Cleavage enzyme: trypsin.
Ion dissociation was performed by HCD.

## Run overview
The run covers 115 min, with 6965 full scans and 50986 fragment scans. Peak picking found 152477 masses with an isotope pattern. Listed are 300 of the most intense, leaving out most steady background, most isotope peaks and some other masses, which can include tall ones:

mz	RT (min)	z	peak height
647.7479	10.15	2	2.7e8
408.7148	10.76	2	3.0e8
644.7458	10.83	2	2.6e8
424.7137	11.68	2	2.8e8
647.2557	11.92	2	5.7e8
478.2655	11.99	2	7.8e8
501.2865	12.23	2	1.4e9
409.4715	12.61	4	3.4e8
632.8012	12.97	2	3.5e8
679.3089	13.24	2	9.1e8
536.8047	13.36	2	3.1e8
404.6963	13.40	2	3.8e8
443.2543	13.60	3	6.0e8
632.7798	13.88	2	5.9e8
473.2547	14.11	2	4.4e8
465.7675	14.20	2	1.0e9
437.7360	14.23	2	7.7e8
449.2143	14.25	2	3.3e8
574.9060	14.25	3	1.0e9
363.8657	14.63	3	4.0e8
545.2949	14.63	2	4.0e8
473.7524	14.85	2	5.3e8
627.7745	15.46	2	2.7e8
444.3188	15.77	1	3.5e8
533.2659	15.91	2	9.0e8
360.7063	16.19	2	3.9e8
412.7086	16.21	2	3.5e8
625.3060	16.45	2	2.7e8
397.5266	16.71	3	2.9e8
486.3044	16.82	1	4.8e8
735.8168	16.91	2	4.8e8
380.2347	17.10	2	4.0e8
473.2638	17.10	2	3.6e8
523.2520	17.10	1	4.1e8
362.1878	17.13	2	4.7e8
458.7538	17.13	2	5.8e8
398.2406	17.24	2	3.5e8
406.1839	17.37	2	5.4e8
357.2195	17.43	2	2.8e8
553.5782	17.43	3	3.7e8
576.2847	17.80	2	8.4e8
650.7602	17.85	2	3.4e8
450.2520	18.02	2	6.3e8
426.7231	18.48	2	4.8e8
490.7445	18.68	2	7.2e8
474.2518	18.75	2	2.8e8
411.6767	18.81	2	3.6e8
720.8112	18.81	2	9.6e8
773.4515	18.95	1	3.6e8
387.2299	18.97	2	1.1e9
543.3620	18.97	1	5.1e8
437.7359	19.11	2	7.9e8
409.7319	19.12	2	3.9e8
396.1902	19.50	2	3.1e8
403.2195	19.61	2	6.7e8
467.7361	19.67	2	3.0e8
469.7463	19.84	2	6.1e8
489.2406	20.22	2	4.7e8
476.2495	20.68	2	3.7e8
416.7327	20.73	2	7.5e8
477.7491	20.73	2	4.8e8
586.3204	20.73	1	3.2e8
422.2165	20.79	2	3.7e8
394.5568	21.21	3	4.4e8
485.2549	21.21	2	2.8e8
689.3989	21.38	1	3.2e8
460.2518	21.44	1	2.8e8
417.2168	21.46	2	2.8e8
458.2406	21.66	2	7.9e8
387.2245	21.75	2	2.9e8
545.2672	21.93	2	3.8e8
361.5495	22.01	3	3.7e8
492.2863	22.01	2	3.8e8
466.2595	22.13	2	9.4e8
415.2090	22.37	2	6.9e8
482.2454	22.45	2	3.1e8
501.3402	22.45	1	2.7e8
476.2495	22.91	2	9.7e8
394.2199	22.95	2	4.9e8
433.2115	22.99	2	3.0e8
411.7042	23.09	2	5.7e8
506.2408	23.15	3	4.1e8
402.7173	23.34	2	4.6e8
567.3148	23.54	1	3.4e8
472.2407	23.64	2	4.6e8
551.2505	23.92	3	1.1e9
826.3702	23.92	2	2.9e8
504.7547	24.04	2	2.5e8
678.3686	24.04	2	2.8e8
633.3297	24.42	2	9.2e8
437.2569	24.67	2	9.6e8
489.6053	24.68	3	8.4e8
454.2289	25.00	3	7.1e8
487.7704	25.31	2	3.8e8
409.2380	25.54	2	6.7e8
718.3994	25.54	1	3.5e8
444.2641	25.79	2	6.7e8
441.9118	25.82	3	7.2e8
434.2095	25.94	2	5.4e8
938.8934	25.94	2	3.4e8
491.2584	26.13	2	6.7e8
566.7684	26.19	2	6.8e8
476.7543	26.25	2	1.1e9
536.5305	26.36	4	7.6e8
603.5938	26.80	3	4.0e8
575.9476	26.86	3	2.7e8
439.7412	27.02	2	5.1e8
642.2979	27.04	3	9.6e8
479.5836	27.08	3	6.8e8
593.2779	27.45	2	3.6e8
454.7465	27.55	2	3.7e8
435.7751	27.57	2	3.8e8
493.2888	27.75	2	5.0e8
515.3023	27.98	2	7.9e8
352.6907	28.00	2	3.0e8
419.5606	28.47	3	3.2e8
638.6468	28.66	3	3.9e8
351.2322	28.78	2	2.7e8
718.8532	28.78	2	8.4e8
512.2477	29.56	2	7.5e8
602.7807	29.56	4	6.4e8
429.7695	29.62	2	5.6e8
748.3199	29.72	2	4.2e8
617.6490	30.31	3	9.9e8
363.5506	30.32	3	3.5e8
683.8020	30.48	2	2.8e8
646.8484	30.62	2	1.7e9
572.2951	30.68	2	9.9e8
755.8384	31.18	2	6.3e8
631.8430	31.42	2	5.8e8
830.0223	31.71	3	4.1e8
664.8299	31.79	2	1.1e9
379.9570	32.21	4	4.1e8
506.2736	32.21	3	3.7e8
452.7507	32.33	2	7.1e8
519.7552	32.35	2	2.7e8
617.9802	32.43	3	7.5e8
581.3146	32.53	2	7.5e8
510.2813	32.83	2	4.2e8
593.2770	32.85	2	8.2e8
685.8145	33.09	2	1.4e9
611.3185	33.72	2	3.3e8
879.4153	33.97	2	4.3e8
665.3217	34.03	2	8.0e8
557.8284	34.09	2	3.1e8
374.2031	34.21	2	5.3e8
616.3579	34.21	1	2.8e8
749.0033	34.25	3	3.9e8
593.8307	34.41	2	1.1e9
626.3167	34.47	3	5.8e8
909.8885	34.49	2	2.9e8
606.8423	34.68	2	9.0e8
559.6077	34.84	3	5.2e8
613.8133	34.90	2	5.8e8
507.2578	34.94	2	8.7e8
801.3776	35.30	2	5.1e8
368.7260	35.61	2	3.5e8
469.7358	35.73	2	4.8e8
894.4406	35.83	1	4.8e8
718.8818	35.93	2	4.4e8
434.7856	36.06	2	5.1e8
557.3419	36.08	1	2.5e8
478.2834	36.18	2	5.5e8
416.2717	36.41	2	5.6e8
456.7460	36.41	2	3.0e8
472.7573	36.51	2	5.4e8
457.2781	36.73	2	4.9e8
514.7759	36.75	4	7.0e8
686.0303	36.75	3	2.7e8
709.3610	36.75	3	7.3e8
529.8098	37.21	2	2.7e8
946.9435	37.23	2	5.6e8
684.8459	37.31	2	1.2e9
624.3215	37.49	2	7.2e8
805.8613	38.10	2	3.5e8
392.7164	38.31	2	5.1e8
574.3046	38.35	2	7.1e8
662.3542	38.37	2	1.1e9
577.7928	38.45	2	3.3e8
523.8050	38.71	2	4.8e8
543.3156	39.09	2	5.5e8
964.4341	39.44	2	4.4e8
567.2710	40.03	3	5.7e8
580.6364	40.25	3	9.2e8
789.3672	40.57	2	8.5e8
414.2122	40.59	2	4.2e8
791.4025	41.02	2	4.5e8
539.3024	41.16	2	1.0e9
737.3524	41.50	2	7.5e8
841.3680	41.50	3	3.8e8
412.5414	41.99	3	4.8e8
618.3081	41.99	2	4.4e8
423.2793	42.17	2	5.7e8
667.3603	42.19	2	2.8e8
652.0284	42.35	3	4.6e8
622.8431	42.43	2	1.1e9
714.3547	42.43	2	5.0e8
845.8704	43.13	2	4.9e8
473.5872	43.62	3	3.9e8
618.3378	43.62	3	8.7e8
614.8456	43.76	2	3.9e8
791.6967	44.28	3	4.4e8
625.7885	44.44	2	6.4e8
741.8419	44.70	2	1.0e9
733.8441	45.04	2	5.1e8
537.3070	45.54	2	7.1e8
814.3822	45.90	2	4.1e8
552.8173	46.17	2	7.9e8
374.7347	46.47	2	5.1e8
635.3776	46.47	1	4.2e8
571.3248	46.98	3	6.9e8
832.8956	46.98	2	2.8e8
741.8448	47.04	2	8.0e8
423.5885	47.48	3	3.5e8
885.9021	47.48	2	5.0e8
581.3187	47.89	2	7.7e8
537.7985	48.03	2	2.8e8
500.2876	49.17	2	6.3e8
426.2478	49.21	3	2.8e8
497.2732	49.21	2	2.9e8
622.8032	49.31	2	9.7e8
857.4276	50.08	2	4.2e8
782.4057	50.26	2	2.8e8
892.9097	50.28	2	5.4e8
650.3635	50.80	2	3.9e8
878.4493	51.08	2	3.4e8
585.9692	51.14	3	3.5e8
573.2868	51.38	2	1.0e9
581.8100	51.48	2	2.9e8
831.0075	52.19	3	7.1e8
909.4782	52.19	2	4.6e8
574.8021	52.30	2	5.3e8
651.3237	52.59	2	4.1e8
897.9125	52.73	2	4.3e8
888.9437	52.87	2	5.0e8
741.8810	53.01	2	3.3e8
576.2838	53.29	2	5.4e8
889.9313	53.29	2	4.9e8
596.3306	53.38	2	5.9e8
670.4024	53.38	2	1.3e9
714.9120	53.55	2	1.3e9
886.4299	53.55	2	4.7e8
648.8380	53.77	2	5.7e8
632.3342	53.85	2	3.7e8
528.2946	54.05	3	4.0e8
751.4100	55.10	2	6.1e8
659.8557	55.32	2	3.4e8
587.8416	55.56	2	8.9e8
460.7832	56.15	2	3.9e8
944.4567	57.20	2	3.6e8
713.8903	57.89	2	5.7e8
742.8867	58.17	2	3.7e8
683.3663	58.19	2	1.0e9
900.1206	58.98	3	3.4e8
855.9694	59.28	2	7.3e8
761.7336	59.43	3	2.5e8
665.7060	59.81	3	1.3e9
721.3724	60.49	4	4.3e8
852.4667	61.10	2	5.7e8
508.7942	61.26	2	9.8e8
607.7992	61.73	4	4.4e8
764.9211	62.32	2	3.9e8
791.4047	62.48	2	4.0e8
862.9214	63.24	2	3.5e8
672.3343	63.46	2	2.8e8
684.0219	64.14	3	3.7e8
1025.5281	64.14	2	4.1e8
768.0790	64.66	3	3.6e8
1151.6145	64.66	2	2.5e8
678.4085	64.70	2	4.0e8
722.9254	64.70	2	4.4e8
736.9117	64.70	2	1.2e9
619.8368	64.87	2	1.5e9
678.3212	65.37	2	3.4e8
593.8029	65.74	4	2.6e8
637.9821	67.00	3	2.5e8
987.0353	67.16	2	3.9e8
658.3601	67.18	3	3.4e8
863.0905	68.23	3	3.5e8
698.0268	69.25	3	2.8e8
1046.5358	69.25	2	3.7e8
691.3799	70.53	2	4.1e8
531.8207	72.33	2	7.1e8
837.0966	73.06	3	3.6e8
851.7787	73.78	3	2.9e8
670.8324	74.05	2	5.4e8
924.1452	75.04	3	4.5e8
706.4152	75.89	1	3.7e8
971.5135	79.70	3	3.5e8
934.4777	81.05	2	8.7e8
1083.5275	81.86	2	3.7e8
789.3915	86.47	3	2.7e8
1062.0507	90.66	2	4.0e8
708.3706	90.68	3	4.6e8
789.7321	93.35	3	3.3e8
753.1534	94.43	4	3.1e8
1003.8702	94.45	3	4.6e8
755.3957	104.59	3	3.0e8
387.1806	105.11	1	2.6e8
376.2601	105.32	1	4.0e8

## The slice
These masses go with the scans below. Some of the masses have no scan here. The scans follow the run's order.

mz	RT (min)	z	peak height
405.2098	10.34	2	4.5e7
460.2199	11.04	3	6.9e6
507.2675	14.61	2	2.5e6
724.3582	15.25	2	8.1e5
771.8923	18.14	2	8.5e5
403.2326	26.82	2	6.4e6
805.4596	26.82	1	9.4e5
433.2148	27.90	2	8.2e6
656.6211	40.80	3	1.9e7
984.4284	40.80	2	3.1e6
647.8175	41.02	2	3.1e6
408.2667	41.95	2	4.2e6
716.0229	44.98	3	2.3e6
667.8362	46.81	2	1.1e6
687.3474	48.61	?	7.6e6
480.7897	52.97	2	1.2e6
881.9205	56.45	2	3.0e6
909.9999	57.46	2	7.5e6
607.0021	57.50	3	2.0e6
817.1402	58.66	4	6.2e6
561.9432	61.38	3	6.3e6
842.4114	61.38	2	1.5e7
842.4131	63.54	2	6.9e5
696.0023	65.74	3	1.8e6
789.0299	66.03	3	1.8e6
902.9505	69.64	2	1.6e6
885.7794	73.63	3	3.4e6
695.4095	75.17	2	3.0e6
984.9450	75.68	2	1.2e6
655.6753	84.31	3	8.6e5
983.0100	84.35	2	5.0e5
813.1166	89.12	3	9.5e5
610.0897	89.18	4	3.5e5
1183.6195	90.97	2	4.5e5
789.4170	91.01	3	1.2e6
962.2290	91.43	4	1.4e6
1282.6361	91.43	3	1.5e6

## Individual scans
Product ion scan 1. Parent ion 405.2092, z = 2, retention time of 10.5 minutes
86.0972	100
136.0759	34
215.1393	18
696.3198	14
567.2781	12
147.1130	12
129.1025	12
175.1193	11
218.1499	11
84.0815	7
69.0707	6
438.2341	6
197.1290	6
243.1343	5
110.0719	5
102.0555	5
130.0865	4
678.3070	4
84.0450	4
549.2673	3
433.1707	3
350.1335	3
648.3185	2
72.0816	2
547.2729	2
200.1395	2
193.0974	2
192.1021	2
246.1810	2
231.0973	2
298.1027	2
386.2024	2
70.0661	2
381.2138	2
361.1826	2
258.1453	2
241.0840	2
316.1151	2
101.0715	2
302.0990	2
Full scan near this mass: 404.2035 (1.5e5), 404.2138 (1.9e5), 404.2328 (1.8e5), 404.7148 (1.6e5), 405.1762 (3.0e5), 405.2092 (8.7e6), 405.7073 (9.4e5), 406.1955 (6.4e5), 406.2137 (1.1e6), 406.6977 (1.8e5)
Fragment annotation: imm E-18 at 84.05 | imm K-17 at 84.08 | imm L/I at 86.10 | imm E at 102.06 | y1-18 at 129.10 | y1-17 at 130.09 | imm Y at 136.08 | y1 at 147.11 | y2-18 at 200.14 | a2 at 215.14 | y2 at 218.15 | b2 at 243.13 | int. EEG-18 at 298.10 | int. EEG at 316.12 | int. EGY at 350.13 | y3 at 381.21 | y4 at 438.23 | y5-18 at 549.27 | y5 at 567.28 | y6-18 at 678.31 | y6 at 696.32
Top hit: IEEGYAK - 0.90

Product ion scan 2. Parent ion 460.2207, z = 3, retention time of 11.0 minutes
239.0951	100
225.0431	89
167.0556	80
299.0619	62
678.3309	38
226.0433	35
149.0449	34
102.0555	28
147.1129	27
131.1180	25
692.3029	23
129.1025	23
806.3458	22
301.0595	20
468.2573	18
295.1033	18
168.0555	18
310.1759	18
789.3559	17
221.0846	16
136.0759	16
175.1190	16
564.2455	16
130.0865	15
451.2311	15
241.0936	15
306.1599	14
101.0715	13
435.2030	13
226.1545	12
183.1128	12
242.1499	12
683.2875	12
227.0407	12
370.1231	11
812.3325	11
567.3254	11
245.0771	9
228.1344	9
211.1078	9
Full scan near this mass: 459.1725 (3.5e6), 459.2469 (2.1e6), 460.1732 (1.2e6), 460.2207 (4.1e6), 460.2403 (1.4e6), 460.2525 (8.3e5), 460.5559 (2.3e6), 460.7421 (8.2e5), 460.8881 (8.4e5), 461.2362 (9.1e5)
Fragment annotation: imm Q at 101.07 | imm E at 102.06 | y1-18 at 129.10 | y1-17 at 130.09 | imm Y at 136.08 | y1 at 147.11 | y3-18(2+) at 211.11 | b2 at 226.15 | y2 at 310.18 | b4-17 at 451.23 | b4 at 468.26 | b5 at 567.33 | y5 at 683.29 | y6 at 812.33
Top hit: KPNQVEEDEYK - 0.99

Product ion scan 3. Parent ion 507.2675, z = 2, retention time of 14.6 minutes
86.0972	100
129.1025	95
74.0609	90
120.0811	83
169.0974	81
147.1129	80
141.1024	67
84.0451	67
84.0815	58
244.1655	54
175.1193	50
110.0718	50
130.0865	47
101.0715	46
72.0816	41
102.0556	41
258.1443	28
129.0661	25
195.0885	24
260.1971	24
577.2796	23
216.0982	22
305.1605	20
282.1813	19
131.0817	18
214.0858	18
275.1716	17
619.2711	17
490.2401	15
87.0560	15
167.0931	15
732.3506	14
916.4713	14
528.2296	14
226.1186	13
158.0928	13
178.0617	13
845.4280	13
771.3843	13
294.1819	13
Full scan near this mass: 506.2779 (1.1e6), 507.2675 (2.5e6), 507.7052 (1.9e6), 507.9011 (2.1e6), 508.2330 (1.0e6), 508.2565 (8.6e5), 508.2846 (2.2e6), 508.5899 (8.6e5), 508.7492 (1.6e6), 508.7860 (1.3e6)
Fragment annotation: imm Q-17 at 84.05 | imm K-17 at 84.08 | imm L/I at 86.10 | imm N at 87.06 | imm Q at 101.07 | y1-18 at 129.10 | y1-17 at 130.09 | a2 at 141.10 | y1 at 147.11 | b2 at 169.10 | y2-17 at 258.14 | y2 at 275.17 | b3 at 282.18 | y5 at 619.27 | y6 at 732.35 | y7 at 845.43 | y8 at 916.47
Top hit: PAIINDDQK - 0.90

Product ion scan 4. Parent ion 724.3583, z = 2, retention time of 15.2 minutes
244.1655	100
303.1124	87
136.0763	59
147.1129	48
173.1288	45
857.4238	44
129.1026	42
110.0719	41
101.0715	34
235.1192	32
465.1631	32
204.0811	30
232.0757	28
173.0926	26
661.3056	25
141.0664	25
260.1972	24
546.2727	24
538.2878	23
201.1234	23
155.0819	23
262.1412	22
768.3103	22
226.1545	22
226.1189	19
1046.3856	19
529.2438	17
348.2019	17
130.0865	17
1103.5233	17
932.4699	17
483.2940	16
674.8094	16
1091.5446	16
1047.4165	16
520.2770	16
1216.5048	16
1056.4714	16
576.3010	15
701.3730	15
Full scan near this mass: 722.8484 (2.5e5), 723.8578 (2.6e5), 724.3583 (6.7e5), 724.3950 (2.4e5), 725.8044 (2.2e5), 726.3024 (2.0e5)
Fragment annotation: imm Q at 101.07 | y1-18 at 129.10 | y1-17 at 130.09 | y1 at 147.11 | b2-18 at 155.08 | b2 at 173.09 | b3-18 at 226.12 | y2 at 262.14 | y5 at 576.30 | y8 at 932.47 | b11-17 at 1056.47 | y10 at 1103.52
Top hit: ATATGNEQVNSIDK - 0.90

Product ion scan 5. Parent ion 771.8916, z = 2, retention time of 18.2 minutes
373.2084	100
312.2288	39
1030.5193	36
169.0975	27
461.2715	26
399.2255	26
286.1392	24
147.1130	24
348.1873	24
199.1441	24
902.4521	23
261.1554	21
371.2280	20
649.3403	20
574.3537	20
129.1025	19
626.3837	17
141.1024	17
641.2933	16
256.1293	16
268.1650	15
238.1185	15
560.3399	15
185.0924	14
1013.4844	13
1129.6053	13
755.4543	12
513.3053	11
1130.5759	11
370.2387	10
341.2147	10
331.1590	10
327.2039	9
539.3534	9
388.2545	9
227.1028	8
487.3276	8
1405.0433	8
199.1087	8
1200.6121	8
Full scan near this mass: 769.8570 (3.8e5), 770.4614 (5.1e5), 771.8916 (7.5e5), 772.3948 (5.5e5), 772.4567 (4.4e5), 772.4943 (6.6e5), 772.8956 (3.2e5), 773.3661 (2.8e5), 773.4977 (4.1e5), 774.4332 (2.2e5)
Fragment annotation: y1-18 at 129.10 | y1 at 147.11 | int. SPA-18 at 238.12 | int. SPA at 256.13 | int. PAV at 268.17 | y3 at 373.21 | y12(2+) at 649.34 | y8 at 902.45 | y9-17 at 1013.48 | y9 at 1030.52 | y11 at 1200.61
Top hit: ASSPAVQTNSNIPEK - 0.99

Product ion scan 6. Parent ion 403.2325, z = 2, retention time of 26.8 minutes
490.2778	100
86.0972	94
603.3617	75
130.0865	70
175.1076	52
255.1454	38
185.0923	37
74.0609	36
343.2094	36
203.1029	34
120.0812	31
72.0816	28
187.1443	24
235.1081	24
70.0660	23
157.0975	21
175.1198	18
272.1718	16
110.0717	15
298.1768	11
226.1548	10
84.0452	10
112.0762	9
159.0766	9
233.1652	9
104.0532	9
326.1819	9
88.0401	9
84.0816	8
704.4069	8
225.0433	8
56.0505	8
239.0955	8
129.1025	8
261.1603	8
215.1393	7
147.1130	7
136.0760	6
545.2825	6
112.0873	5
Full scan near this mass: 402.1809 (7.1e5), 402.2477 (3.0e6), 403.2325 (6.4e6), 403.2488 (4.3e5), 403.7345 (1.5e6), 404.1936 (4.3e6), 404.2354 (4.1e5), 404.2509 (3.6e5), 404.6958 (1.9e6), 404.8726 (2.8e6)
Fragment annotation: imm P at 70.07 | a1 at 74.06 | imm L/I at 86.10 | imm R-17 at 112.09 | imm F at 120.08 | a2 at 175.11 | y1 at 175.12 | b2-18 at 185.09 | int. TL-28 at 187.14 | b2 at 203.10 | int. TL at 215.14 | int. LF-28 at 233.17 | y2-17 at 255.15 | int. LF at 261.16 | y2 at 272.17 | b3-18 at 298.18 | y3-17 at 326.18 | y3 at 343.21 | y4 at 490.28 | y5 at 603.36 | y6 at 704.41
Top hit: TTLFAPR - 0.99

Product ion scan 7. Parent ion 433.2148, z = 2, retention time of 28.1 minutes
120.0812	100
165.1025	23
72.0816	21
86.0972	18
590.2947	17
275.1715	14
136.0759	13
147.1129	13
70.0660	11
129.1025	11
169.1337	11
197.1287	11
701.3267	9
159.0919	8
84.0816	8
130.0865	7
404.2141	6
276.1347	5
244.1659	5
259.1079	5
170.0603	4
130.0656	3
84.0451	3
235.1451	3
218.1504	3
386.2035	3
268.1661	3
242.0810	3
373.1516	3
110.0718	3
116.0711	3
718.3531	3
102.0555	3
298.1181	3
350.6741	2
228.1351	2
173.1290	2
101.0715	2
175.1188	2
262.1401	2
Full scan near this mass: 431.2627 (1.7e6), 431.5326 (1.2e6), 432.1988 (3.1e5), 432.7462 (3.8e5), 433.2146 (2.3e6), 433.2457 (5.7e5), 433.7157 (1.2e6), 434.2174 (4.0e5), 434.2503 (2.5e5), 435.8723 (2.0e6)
Fragment annotation: imm E-18 at 84.05 | imm K-17 at 84.08 | imm Q at 101.07 | imm E at 102.06 | imm F at 120.08 | y1-18 at 129.10 | y1-17 at 130.09 | y1 at 147.11 | imm W at 159.09 | y2 at 218.15 | b2-17 at 259.11 | y3 at 275.17 | b2 at 276.13 | y6-18(2+) at 350.67 | int. WEG at 373.15 | y4-18 at 386.20 | y4 at 404.21 | y5 at 590.29 | y6-17 at 701.33 | y6 at 718.35
Top hit: FQWEGAK - 0.99

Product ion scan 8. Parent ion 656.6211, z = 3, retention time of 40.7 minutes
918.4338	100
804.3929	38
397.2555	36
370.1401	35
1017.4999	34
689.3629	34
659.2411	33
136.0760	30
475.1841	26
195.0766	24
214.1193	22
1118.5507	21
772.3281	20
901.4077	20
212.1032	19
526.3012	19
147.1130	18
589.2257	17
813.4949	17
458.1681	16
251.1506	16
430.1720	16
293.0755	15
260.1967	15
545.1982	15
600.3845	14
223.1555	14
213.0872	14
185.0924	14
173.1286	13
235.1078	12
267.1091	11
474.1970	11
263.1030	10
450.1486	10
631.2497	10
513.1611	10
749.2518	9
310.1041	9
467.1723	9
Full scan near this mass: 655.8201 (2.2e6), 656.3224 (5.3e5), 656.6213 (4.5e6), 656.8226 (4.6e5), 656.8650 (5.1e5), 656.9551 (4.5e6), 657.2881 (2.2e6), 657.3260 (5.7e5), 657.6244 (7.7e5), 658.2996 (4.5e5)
Fragment annotation: imm Y at 136.08 | y1 at 147.11 | int. PD-28 at 185.09 | b2-17 at 195.08 | b2 at 212.10 | int. PD at 213.09 | int. VN at 214.12 | int. HI-28 at 223.16 | int. DF-28 at 235.11 | int. HI at 251.15 | y2 at 260.20 | int. DF at 263.10 | int. EH at 267.11 | b3-17 at 310.10 | y3 at 397.26 | int. YEH at 430.17 | b4 at 474.20 | int. PDFD at 475.18 | y4 at 526.30 | int. DYEH at 545.20 | b5 at 589.23 | y5 at 689.36 | b6 at 749.25 | y6 at 804.39 | y7-17 at 901.41 | y7 at 918.43 | y8 at 1017.50 | y9 at 1118.55
Top hit: NPDFDC(+57.02)TTVNDYEHIK - 0.98

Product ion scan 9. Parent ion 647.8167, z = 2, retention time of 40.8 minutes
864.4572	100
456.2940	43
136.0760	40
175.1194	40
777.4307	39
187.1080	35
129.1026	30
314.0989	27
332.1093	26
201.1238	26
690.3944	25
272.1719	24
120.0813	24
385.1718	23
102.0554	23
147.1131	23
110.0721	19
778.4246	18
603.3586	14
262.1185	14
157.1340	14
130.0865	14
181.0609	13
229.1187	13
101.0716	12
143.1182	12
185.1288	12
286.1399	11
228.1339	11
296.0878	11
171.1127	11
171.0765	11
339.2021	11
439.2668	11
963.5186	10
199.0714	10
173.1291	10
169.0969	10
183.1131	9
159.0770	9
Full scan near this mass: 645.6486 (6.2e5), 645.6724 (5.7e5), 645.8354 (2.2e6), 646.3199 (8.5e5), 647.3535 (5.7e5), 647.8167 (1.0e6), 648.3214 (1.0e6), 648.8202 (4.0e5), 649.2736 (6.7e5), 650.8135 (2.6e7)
Fragment annotation: a1 at 102.06 | imm F at 120.08 | int. AL-28 at 157.13 | int. PA at 169.10 | y1 at 175.12 | int. AL at 185.13 | int. VS at 187.11 | b2-18 at 199.07 | b3-18 at 314.10 | b3 at 332.11 | y4-17 at 439.27 | y4 at 456.29 | y5 at 603.36 | y6 at 690.39 | y7 at 777.43 | y8 at 864.46 | y9 at 963.52
Top hit: ESDVSSSFPALR - 0.99

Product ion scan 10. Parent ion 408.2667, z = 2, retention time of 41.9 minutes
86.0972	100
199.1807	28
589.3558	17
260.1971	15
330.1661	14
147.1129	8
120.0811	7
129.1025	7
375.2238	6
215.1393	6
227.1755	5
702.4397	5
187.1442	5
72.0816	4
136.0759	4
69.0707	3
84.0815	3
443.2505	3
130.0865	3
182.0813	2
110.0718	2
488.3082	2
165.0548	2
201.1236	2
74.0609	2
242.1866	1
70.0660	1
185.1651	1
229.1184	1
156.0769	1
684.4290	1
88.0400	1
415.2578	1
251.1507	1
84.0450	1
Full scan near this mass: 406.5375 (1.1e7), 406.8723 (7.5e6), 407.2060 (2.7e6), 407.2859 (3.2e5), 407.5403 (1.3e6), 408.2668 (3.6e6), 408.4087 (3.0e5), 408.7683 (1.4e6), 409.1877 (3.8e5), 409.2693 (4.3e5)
Fragment annotation: imm T at 74.06 | imm K-17 at 84.08 | imm L/I at 86.10 | imm D at 88.04 | y1-18 at 129.10 | y1-17 at 130.09 | y1 at 147.11 | int. IT-28 at 187.14 | a2 at 199.18 | int. LD-28 at 201.12 | int. IT at 215.14 | b2 at 227.18 | int. LD at 229.12 | y2-18 at 242.19 | y2 at 260.20 | int. TLD at 330.17 | y3 at 375.22 | int. ITLD at 443.25 | y4 at 488.31 | y5 at 589.36 | y6-18 at 684.43 | y6 at 702.44
Top hit: IITLDLK - 0.99

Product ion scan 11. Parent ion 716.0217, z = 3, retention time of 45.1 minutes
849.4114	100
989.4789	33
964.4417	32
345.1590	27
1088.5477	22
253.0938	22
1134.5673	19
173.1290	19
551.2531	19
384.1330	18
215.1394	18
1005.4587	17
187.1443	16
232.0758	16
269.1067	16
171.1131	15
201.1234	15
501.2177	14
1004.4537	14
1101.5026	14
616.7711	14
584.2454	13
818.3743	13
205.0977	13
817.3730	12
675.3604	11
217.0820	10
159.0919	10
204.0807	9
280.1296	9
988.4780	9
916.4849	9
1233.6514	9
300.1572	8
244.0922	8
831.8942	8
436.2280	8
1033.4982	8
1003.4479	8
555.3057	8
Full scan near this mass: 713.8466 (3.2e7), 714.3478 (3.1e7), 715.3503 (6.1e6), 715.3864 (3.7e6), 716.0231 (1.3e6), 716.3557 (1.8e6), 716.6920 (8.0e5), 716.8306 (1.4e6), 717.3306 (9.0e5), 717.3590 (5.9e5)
Fragment annotation: b2 at 171.11 | b3 at 300.16 | y14(2+) at 831.89 | y17(2+) at 988.48 | y9 at 1134.57
Top hit: GIEALNEGEVTEETEEIRK - 0.90

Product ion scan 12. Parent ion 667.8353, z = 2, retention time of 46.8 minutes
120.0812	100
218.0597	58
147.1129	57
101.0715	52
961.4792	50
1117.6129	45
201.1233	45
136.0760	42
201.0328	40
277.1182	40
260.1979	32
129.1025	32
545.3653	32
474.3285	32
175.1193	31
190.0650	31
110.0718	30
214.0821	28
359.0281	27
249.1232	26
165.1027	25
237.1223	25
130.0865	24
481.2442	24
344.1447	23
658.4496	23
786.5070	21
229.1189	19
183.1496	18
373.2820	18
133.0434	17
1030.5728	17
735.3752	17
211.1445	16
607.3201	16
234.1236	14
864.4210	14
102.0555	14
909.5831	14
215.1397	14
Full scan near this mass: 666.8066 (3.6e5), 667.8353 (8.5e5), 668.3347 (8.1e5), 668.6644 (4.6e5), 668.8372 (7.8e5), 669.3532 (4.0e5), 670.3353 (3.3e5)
Fragment annotation: imm Q at 101.07 | imm E at 102.06 | y1-18 at 129.10 | y1-17 at 130.09 | imm C(cam) at 133.04 | y1 at 147.11 | a2 at 190.07 | b2 at 218.06 | y2 at 260.20 | y3 at 373.28 | y4 at 474.33 | y5 at 545.37 | y6 at 658.45 | y7 at 786.51 | y9 at 1030.57 | y10 at 1117.61
Top hit: GC(+57.02)SDEQLATLLK - 0.99
Probably co-isolated: FEVPEGAPSFTR/2 at m/z 668.83, with y1 at 175.12 | b2 at 277.12 | y5 at 607.32 | y7 at 735.38 | y8 at 864.42 | y9 at 961.48

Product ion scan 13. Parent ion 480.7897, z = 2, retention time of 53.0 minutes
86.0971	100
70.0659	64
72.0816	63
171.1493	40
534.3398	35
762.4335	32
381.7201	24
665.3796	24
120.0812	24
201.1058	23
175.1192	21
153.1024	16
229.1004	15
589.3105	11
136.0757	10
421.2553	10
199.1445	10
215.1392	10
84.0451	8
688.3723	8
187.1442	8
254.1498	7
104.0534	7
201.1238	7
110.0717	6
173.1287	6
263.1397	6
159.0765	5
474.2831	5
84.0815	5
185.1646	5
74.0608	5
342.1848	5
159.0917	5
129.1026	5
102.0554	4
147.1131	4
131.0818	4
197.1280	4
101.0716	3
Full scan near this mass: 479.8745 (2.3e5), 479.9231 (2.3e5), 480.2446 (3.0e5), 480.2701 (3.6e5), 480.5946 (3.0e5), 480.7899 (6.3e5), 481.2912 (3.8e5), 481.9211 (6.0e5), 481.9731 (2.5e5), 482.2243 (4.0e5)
Fragment annotation: imm P at 70.07 | imm V at 72.08 | imm L/I at 86.10 | imm M at 104.05 | imm F at 120.08 | a2 at 171.15 | y1 at 175.12 | int. VP at 197.13 | b2 at 199.14 | int. PM-28 at 201.11 | int. PM at 229.10 | int. PML at 342.18 | y6(2+) at 381.72 | y3 at 421.26 | y4 at 534.34 | y5 at 665.38 | y6 at 762.43
Top hit: VVPMLFVR - 0.99

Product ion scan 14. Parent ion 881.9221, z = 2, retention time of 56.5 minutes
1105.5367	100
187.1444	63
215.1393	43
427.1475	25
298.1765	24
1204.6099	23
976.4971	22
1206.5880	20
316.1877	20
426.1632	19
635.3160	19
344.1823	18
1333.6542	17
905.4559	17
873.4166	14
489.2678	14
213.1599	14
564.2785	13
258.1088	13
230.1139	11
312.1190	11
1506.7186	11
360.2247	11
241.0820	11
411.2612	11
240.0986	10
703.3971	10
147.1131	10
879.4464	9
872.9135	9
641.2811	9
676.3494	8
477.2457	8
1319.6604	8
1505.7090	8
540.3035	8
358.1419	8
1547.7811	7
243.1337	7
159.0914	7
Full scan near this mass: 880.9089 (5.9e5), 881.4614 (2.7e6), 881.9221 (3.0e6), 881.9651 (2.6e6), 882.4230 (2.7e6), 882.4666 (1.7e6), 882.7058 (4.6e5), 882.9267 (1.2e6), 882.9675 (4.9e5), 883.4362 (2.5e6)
Fragment annotation: y1 at 147.11 | imm W at 159.09 | a2 at 230.11 | b2-18 at 240.10 | b2-17 at 241.08 | b2 at 258.11 | b3-17 at 312.12 | int. PEM at 358.14 | b4-18 at 426.16 | b4-17 at 427.15 | y4 at 477.25 | y5 at 564.28 | y6 at 635.32 | b6-17 at 641.28 | p-18(2+) at 872.91 | p-18(2+) isotope at 873.42 | y8 at 879.45 | y10 at 1105.54 | y11 at 1206.59 | y12 at 1319.66
Top hit: QEADLTPEMIASGSWK - 0.99
Probably co-isolated: TITLEVEASDTIENVK/2 at m/z 881.46, with b2 at 215.14 | b3 at 316.19 | y3 at 360.22 | y4 at 489.27 | y6 at 703.40 | y8 at 905.46 | y9 at 976.50 | y11 at 1204.61 | y12 at 1333.65 | y14 at 1547.78

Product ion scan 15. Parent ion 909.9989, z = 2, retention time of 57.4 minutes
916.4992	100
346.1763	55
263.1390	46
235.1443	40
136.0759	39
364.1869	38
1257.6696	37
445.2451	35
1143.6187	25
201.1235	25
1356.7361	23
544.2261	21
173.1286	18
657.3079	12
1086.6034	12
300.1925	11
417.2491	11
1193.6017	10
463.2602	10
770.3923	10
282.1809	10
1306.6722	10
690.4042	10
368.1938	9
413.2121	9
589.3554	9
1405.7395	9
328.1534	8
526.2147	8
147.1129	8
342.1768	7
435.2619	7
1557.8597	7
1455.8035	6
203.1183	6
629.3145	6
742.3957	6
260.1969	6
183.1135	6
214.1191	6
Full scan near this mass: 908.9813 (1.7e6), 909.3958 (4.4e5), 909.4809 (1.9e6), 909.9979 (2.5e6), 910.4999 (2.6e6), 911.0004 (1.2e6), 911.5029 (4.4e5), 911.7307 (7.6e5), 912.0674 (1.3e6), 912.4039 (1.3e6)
Fragment annotation: imm Y at 136.08 | y1 at 147.11 | int. VT-28 at 173.13 | int. VT-18 at 183.11 | int. VT at 201.12 | int. VN at 214.12 | a2 at 235.14 | y2 at 260.20 | b2 at 263.14 | int. VTV-18 at 282.18 | int. VTV at 300.19 | int. NGGI at 342.18 | b3-18 at 346.18 | b3 at 364.19 | a4 at 435.26 | b4-18 at 445.25 | b4 at 463.26 | int. PETTD at 544.23 | y5 at 589.36 | int. PETTDL at 657.31 | y6 at 690.40 | y8 at 916.50 | y10 at 1086.60 | y11 at 1143.62 | y12 at 1257.67 | y13 at 1356.74 | y14 at 1455.80
Top hit: YVTVVNGGIPETTDLLK - 0.99

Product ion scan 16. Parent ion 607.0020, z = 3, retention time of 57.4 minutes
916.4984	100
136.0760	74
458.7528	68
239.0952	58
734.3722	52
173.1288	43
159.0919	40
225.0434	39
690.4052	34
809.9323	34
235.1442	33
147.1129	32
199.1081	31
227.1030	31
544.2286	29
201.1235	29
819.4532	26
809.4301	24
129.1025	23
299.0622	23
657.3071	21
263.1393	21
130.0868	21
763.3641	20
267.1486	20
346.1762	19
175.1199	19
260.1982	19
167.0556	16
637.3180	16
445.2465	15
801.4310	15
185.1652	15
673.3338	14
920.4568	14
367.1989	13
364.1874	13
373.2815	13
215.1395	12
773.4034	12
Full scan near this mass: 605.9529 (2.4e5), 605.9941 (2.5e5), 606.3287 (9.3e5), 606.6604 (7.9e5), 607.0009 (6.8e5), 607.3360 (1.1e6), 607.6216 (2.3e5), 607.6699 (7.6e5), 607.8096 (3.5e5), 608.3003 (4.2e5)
The same neutral mass as scan 15, at another charge and at about the same time. The peaks in common include scan 15's b2, b3, y1, y2, y6 and y8.
Fragment annotation: y1-18 at 129.10 | y1-17 at 130.09 | imm Y at 136.08 | y1 at 147.11 | int. VT-28 at 173.13 | int. PE-28 at 199.11 | int. VT at 201.12 | int. PE at 227.10 | a2 at 235.14 | y2 at 260.20 | b2 at 263.14 | b3-18 at 346.18 | b3 at 364.19 | y3 at 373.28 | b4-18 at 445.25 | y8(2+) at 458.75 | int. PETTD at 544.23 | int. PETTDL at 657.31 | y6 at 690.41 | y7-18 at 801.43 | y7 at 819.45 | y8 at 916.50
Top hit: YVTVVNGGIPETTDLLK - 0.99

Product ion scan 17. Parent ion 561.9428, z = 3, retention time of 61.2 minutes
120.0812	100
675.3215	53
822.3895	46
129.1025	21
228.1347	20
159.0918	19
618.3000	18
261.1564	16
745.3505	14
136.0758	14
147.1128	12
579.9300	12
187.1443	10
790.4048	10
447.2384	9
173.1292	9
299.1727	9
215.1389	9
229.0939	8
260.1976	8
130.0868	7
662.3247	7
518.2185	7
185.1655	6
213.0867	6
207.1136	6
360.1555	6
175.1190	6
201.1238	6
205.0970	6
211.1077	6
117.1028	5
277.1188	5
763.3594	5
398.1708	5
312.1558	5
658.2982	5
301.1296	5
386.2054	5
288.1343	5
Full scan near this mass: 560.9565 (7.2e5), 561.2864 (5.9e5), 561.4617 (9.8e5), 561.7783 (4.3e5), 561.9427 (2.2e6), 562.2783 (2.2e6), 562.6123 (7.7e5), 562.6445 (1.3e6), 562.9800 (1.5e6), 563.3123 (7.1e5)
Fragment annotation: imm F at 120.08 | y1-18 at 129.10 | y1-17 at 130.09 | y1 at 147.11 | imm W at 159.09 | int. TV-28 at 173.13 | int. TV at 201.12 | int. FG at 205.10 | b2-17 at 211.11 | b2 at 228.13 | int. GGN at 229.09 | y2 at 261.16 | int. FE at 277.12 | b3 at 299.17 | int. NW at 301.13 | b4 at 386.21 | y3 at 447.24 | y5 at 618.30 | y6-17 at 658.30 | y6 at 675.32 | b7-18 at 745.35 | b7 at 763.36 | y7 at 822.39
Top hit: VQASFETVFGGNWNK - 0.99

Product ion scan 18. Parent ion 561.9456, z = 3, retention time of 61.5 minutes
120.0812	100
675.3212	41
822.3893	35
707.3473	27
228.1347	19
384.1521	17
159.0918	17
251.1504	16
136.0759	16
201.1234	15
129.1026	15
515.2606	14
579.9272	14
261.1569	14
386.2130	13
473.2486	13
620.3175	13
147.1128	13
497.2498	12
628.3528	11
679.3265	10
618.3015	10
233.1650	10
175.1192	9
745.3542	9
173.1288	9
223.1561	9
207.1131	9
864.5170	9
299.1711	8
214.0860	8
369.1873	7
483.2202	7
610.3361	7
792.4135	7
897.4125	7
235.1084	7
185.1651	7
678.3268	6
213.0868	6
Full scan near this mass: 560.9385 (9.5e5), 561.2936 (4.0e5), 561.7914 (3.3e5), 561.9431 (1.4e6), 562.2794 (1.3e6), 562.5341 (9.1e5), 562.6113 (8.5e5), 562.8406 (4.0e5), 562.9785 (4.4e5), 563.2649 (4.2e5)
Same precursor as scan 17 and at about the same time. Shared peaks include scan 17's b2, b3, y1, y2, y5, y6 and y7.
Fragment annotation: imm F at 120.08 | y1-18 at 129.10 | y1 at 147.11 | imm W at 159.09 | int. TV-28 at 173.13 | int. TV at 201.12 | int. SF-28 at 207.11 | b2 at 228.13 | int. SF at 235.11 | y2 at 261.16 | b3 at 299.17 | b5-18 at 515.26 | y5 at 618.30 | y6 at 675.32 | b7-18 at 745.35 | y7 at 822.39
Top hit: VQASFETVFGGNWNK - 0.99

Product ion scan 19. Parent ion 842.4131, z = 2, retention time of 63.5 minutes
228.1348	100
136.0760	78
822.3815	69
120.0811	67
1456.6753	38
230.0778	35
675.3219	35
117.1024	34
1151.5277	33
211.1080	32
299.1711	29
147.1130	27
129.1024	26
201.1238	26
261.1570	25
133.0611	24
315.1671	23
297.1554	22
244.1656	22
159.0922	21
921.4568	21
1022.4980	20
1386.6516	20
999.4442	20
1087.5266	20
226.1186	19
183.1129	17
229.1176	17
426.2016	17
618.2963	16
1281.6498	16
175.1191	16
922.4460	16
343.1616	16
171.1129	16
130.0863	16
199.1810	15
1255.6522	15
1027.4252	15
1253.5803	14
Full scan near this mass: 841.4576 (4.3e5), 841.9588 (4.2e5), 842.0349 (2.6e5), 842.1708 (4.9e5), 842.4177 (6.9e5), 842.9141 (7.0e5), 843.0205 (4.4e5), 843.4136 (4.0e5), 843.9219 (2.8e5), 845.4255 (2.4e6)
Same neutral mass as scan 18, in a different charge state, but 2 min later. Shared peaks include that scan's b2, b3, y1, y2, y5, y6 and y7.
Fragment annotation: imm F at 120.08 | y1-18 at 129.10 | y1-17 at 130.09 | y1 at 147.11 | imm W at 159.09 | int. TV-18 at 183.11 | int. TV at 201.12 | b2-17 at 211.11 | b2 at 228.13 | y2 at 261.16 | b3 at 299.17 | y5 at 618.30 | y6 at 675.32 | y7 at 822.38 | y8 at 921.46 | y9 at 1022.50 | y10 at 1151.53 | y13 at 1456.68
Top hit: VQASFETVFGGNWNK - 0.99

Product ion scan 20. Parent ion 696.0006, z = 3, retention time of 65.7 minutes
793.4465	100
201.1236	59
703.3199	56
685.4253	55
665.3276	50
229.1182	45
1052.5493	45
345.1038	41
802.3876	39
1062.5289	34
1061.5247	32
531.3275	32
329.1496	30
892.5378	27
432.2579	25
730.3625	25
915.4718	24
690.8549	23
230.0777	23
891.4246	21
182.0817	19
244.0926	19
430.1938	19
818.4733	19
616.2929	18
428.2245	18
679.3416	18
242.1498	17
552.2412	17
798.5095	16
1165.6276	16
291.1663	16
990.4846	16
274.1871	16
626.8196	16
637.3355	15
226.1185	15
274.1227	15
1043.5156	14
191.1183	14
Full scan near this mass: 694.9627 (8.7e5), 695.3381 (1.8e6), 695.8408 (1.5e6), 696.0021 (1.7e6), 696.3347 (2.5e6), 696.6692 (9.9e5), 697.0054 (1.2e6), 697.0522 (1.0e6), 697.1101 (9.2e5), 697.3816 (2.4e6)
Fragment annotation: b3 at 230.08 | y3 at 291.17 | b4 at 345.10 | y4 at 428.22 | y6 at 616.29 | y7 at 703.32 | y8 at 802.39 | y9 at 915.47
Top hit: GGDDIDQLTQQLVSGMHSGK - 0.90

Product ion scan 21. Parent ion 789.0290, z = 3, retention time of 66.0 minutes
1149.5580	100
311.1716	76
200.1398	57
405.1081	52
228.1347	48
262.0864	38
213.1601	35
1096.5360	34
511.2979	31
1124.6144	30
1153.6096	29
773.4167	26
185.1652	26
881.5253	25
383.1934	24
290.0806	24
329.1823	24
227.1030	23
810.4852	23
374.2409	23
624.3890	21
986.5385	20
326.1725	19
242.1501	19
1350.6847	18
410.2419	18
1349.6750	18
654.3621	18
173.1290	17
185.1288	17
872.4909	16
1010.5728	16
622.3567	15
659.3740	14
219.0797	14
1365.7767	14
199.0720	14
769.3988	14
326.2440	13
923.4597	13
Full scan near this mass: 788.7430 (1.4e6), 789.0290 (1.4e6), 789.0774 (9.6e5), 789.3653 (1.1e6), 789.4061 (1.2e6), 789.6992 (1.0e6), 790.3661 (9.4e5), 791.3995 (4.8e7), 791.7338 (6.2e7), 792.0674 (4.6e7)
Fragment annotation: a2 at 262.09 | b2 at 290.08 | y3 at 374.24 | b3 at 405.11 | y4 at 511.30 | y5 at 624.39 | y7 at 810.49 | y8 at 881.53 | y9 at 1010.57 | y10 at 1124.61
Top hit: C(+57.02)EDMSMLTC(+57.02)LNEASVLHNLK - 0.90

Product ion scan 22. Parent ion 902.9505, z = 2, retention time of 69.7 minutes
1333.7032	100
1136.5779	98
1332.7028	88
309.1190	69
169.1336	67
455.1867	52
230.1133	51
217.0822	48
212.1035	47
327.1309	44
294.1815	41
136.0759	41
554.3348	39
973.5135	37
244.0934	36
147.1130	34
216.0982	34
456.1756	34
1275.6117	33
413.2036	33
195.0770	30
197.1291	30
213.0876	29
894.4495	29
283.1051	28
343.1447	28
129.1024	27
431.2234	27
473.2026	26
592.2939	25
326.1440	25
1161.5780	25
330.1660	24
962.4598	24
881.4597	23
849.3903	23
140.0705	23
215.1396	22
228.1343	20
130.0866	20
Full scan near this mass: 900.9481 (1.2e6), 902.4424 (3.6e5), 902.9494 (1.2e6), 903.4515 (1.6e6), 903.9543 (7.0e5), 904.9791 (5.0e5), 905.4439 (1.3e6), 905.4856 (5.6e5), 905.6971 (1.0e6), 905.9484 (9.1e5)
Fragment annotation: y1-18 at 129.10 | y1-17 at 130.09 | imm Y at 136.08 | y1 at 147.11 | int. PV-28 at 169.13 | int. PV at 197.13 | b2-18 at 212.10 | b2-17 at 213.09 | int. TN at 216.10 | b2 at 230.11 | int. NE at 244.09 | y2 at 294.18 | b3-18 at 326.14 | b3-17 at 327.13 | b4-18 at 455.19 | b4-17 at 456.18 | b4 at 473.20 | y4 at 554.33 | y8 at 973.51 | y9 at 1136.58 | y11 at 1332.70 | y11 isotope at 1333.70
Top hit: QTNEPVYASNFFLFK - 0.99

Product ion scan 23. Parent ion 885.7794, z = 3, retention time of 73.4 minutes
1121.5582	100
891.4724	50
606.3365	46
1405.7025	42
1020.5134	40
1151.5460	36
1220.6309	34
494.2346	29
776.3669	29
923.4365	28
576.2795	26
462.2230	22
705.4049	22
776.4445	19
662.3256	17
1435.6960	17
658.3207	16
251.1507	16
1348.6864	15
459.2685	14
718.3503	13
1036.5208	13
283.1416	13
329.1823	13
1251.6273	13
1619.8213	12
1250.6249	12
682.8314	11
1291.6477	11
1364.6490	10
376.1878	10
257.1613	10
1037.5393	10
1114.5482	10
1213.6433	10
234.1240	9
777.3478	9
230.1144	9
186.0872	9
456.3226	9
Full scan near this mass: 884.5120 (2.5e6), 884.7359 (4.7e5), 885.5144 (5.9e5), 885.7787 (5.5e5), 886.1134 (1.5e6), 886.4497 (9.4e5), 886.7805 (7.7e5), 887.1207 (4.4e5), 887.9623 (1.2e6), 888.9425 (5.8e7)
Fragment annotation: int. AN at 186.09 | b2 at 251.15 | y2-17 at 257.16 | int. PAN at 283.14 | int. GAVT at 329.18 | int. FLD at 376.19 | y4 at 459.27 | b9(2+) at 462.22 | b5 at 494.23 | b11(2+) at 576.28 | y5 at 606.34 | int. PANFLD at 658.32 | b7 at 662.33 | b14(2+) at 682.83 | y6 at 705.40 | b15(2+) at 718.35 | b8 at 776.37 | y7 at 776.44 | y8 at 891.47 | b9 at 923.44 | y9 at 1020.51 | b10 at 1036.52 | y10 at 1121.56 | b11 at 1151.55 | y11 at 1220.63 | b12 at 1250.62 | b12 isotope at 1251.63 | y12 at 1291.65 | y13 at 1348.69 | b14 at 1364.65 | y14 at 1405.70 | b15 at 1435.70 | y16 at 1619.82
Top hit: LHGGEPANFLDVGGAVTEDAVFNAVR - 0.99

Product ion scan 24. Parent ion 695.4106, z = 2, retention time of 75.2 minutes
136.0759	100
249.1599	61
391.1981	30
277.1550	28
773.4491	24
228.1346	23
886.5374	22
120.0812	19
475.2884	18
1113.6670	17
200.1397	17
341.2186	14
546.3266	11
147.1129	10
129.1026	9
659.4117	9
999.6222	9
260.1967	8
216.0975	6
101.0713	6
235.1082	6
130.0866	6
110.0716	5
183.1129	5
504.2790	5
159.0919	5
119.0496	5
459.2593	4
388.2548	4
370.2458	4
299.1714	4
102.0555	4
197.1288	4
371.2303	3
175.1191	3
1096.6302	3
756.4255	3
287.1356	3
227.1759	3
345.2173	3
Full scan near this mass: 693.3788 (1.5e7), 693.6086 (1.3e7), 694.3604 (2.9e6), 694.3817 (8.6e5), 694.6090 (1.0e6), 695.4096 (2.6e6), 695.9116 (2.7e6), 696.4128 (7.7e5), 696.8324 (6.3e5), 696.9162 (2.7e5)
Fragment annotation: imm Q at 101.07 | y1-18 at 129.10 | y1-17 at 130.09 | imm Y at 136.08 | y1 at 147.11 | int. LN-28 at 200.14 | int. SQ at 216.10 | int. LL at 227.18 | int. LN at 228.13 | a2 at 249.16 | y2 at 260.20 | b2 at 277.16 | int. ASQ at 287.14 | int. NLA at 299.17 | int. LNL at 341.22 | y3-18 at 370.25 | y3-17 at 371.23 | y3 at 388.25 | b3 at 391.20 | y4 at 475.29 | b4 at 504.28 | y5 at 546.33 | y6 at 659.41 | y7-17 at 756.43 | y7 at 773.45 | y8 at 886.54 | y9 at 999.62 | y10-17 at 1096.63 | y10 at 1113.67
Top hit: YLNLLNLASQLK - 0.99

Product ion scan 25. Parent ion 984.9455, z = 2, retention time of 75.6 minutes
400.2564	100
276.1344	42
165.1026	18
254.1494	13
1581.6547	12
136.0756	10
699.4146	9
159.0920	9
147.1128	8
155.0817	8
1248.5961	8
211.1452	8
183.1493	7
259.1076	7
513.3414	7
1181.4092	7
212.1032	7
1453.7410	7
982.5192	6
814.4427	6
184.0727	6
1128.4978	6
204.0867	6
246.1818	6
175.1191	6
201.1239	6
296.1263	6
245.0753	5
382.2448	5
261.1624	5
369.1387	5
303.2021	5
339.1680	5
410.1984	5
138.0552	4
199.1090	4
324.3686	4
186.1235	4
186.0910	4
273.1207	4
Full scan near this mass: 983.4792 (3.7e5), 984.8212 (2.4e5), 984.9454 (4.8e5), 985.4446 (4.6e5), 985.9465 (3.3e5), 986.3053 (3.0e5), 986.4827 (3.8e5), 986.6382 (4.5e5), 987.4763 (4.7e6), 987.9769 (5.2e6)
Fragment annotation: y1 at 147.11 | int. PG at 155.08 | imm W at 159.09 | int. IP-28 at 183.15 | int. IP at 211.15 | y2 at 246.18 | int. PGV at 254.15 | b2-17 at 259.11 | b2 at 276.13 | y3 at 303.20 | y4-18 at 382.24 | y4 at 400.26 | y5 at 513.34 | y6 at 699.41 | y7 at 814.44 | y11 at 1248.60
Top hit: FQLDGC(+57.02)GDDFDWIPGVK - 0.99

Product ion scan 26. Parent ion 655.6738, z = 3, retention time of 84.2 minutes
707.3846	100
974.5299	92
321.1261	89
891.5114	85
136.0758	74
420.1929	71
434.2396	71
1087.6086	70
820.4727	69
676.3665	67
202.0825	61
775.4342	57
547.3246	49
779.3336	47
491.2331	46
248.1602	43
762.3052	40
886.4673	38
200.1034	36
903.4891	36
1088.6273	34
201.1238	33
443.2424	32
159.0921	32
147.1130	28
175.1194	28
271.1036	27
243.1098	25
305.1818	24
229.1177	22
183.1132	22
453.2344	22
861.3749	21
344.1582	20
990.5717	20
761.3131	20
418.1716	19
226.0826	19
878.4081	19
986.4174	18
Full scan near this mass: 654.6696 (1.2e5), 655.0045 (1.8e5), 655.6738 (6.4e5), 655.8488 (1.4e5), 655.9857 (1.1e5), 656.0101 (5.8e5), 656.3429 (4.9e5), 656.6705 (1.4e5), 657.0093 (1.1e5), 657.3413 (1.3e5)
Fragment annotation: y1 at 147.11 | imm W at 159.09 | int. AQ at 200.10 | int. VE-28 at 201.12 | b2 at 202.08 | int. VE at 229.12 | int. NQ at 243.11 | y2 at 248.16 | b3-18 at 271.10 | int. TNQ at 344.16 | b4-18 at 418.17 | y3 at 434.24 | y7-18(2+) at 443.24 | y4 at 547.32 | y5 at 676.37 | b7-18 at 761.31 | b7-17 at 762.31 | y6 at 775.43 | b7 at 779.33 | b8-17 at 861.37 | b8 at 878.41 | y7-17 at 886.47 | y7 at 903.49 | y8 at 974.53 | y9 at 1087.61
Top hit: SNSFTNQVLAQVELWTK - 0.99

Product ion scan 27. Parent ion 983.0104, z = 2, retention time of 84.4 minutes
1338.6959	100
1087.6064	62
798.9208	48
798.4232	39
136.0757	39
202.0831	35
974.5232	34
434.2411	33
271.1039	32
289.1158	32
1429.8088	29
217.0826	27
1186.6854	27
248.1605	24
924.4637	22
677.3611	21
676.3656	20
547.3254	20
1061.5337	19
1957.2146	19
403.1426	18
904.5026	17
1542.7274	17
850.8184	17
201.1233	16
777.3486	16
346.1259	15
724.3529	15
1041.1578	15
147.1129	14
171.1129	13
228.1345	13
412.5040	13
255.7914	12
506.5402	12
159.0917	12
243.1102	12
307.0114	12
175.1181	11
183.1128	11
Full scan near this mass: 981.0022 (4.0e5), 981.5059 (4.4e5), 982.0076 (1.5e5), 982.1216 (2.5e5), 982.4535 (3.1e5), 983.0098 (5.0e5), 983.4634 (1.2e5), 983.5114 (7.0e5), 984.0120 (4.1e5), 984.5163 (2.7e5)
The same neutral mass as scan 26, in a different charge state and at about the same time. Shared peaks include that scan's b2, y1, y2, y3, y4, y5, y8 and y9.
Fragment annotation: y1 at 147.11 | imm W at 159.09 | b2 at 202.08 | y2 at 248.16 | b3-18 at 271.10 | b3 at 289.12 | y3 at 434.24 | y4 at 547.33 | y5 at 676.37 | y8 at 974.52 | y9 at 1087.61 | y10 at 1186.69
Top hit: SNSFTNQVLAQVELWTK - 0.99

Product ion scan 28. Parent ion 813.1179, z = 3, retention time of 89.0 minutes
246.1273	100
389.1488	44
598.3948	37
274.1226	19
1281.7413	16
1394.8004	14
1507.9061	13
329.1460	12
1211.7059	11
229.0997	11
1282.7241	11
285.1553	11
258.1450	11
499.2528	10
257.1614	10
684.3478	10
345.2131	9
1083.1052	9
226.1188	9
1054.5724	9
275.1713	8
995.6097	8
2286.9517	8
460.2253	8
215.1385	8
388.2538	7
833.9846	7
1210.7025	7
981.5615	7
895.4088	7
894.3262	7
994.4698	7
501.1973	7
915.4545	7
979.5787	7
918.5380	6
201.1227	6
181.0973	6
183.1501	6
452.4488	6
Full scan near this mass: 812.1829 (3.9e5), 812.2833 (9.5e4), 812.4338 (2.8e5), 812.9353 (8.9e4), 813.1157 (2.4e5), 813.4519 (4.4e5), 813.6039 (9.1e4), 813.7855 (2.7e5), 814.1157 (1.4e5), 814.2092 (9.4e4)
Fragment annotation: a2 at 246.13 | y2-18 at 257.16 | y2-17 at 258.15 | b2 at 274.12 | y2 at 275.17 | int. VNA at 285.16 | int. DVN at 329.15 | y3 at 388.25 | b3 at 389.15 | y5 at 598.39 | y17(2+) at 918.54 | y8 at 995.61 | y10 at 1210.70 | y11 at 1281.74 | y12 at 1394.80 | y13 at 1507.91
Top hit: C(+57.02)IDVNAVSALLASQHFLPLLQK - 0.99

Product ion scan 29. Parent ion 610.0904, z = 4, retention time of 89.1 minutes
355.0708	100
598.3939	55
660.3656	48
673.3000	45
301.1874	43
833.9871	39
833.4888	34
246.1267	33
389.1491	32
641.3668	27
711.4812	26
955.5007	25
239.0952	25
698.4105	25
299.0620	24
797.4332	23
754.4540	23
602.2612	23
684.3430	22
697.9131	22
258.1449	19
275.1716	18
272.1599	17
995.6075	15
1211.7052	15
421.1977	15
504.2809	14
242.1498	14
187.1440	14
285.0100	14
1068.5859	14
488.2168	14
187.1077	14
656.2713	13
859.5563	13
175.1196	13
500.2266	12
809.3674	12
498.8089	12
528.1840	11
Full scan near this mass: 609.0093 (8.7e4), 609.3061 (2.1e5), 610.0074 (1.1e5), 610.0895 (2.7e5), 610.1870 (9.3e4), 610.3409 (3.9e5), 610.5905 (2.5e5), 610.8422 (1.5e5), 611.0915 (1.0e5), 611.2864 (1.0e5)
The same neutral mass as scan 28, at another charge and at about the same time. Shared peaks include that scan's b3, y2, y5 and y8.
Fragment annotation: int. VS at 187.11 | int. LQ at 242.15 | a2 at 246.13 | y2-17 at 258.14 | int. SAL at 272.16 | y2 at 275.17 | b3 at 389.15 | b4 at 488.22 | int. SQHF at 500.23 | y5 at 598.39 | b5 at 602.26 | y11(2+) at 641.37 | b6-17 at 656.27 | b6 at 673.30 | y12(2+) at 697.91 | y12(2+) isotope at 698.41 | y6 at 711.48 | y13(2+) at 754.45 | y15(2+) at 833.49 | y15(2+) isotope at 833.99 | y8 at 995.61
Top hit: C(+57.02)IDVNAVSALLASQHFLPLLQK - 0.99

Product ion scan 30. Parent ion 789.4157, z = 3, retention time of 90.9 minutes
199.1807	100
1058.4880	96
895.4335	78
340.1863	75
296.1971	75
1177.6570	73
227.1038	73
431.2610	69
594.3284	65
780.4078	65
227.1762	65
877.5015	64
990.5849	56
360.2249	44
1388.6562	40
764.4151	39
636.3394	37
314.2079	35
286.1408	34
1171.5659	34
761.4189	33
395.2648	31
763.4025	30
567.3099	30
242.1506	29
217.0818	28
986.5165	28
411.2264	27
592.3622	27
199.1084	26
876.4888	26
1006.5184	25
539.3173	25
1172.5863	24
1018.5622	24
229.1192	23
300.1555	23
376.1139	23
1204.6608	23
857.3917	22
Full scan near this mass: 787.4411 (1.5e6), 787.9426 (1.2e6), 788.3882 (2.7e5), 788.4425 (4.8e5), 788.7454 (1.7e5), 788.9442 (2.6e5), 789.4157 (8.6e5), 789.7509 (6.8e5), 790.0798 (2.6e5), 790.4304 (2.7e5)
Fragment annotation: int. PE-28 at 199.11 | a2 at 199.18 | int. SE at 217.08 | int. PE at 227.10 | b2 at 227.18 | int. IAG at 242.15 | b3-18 at 296.20 | b3 at 314.21 | int. PEI at 340.19 | y3 at 360.22 | b4-18 at 395.26 | int. PEIA at 411.23 | y4 at 431.26 | y5 at 594.33 | y6 at 780.41 | y7 at 895.43 | y8 at 1058.49 | y9 at 1171.57 | b12-18 at 1177.66
Top hit: IISVPEIAGVSELYDWYANVK - 0.90

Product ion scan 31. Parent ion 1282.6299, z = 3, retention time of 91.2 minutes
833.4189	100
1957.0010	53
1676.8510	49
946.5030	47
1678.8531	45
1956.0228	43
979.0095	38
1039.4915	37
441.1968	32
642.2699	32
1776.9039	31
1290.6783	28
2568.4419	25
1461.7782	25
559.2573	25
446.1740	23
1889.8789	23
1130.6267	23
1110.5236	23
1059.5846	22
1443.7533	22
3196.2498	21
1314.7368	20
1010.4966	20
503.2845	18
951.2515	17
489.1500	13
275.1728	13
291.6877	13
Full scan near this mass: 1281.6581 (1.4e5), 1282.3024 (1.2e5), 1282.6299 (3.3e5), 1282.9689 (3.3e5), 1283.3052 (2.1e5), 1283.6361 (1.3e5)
Fragment annotation: y2 at 275.17 | int. PIDD at 441.20 | int. GC(+57.02)LD at 446.17 | y4 at 503.28 | y7 at 833.42 | y8 at 946.50 | y18(2+) at 979.01 | b10 at 1039.49 | y9 at 1059.58 | b11 at 1110.52 | y10 at 1130.63 | y12 at 1314.74 | b20 at 1889.88 | y18 at 1957.00
Top hit: TSEPIDDPAIAYSSSGGGALPATDQ(+0.98)ELAALLGC(+57.02)LDIQK - 0.85 or something else - 0.15

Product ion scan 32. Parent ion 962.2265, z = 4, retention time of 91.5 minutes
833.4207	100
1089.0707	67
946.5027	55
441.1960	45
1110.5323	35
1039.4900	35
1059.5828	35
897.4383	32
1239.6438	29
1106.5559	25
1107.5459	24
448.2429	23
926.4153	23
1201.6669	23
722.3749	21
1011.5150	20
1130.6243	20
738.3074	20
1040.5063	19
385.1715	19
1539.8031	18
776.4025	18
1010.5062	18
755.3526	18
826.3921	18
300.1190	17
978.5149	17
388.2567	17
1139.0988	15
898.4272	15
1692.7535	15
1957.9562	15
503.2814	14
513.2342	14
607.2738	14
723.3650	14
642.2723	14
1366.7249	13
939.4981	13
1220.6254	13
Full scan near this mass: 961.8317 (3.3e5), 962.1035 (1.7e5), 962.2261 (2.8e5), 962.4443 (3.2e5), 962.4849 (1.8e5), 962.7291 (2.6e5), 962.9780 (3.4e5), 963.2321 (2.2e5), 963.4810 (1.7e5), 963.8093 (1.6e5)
Fragment annotation: b3-18 at 300.12 | int. PATD at 385.17 | y3 at 388.26 | int. PIDD at 441.20 | y4 at 503.28 | int. PATDQ at 513.23 | int. PATDQE at 642.27 | y6 at 776.40 | y7 at 833.42 | b9 at 926.42 | y8 at 946.50 | y18(2+) at 978.51 | b10 at 1039.49 | y9 at 1059.58 | b11 at 1110.53 | y10 at 1130.62 | y11 at 1201.67
Top hit: TSEPIDDPAIAYSSSGGGALPATDQELAALLGC(+57.02)LDIQK selected as M+1 - 0.90

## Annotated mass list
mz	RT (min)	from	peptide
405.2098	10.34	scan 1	IEEGYAK
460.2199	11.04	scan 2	KPNQVEEDEYK
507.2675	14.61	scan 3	PAIINDDQK
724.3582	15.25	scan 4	ATATGNEQVNSIDK
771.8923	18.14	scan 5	ASSPAVQTNSNIPEK
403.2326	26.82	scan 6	TTLFAPR
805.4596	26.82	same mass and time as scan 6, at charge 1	TTLFAPR
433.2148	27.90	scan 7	FQWEGAK
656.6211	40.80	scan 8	NPDFDC(+57.02)TTVNDYEHIK
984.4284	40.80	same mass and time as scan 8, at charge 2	NPDFDC(+57.02)TTVNDYEHIK
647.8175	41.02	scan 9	ESDVSSSFPALR
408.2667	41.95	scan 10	IITLDLK
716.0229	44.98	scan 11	GIEALNEGEVTEETEEIRK
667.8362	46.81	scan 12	GC(+57.02)SDEQLATLLK
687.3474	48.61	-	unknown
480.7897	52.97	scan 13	VVPMLFVR
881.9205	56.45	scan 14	QEADLTPEMIASGSWK
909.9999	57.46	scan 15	YVTVVNGGIPETTDLLK
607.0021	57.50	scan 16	YVTVVNGGIPETTDLLK
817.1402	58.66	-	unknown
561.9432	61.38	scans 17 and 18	VQASFETVFGGNWNK
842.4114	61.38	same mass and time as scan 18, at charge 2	VQASFETVFGGNWNK
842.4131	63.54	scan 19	VQASFETVFGGNWNK
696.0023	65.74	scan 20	GGDDIDQLTQQLVSGMHSGK
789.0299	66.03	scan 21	C(+57.02)EDMSMLTC(+57.02)LNEASVLHNLK
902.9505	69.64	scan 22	QTNEPVYASNFFLFK
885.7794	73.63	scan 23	LHGGEPANFLDVGGAVTEDAVFNAVR
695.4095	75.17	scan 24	YLNLLNLASQLK
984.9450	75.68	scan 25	FQLDGC(+57.02)GDDFDWIPGVK
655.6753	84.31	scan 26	SNSFTNQVLAQVELWTK
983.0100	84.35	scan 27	SNSFTNQVLAQVELWTK
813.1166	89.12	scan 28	C(+57.02)IDVNAVSALLASQHFLPLLQK
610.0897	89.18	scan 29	C(+57.02)IDVNAVSALLASQHFLPLLQK
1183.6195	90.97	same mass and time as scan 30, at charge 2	IISVPEIAGVSELYDWYANVK
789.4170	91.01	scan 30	IISVPEIAGVSELYDWYANVK
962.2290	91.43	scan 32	TSEPIDDPAIAYSSSGGGALPATDQELAALLGC(+57.02)LDIQK selected as M+1
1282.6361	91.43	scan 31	TSEPIDDPAIAYSSSGGGALPATDQ(+0.98)ELAALLGC(+57.02)LDIQK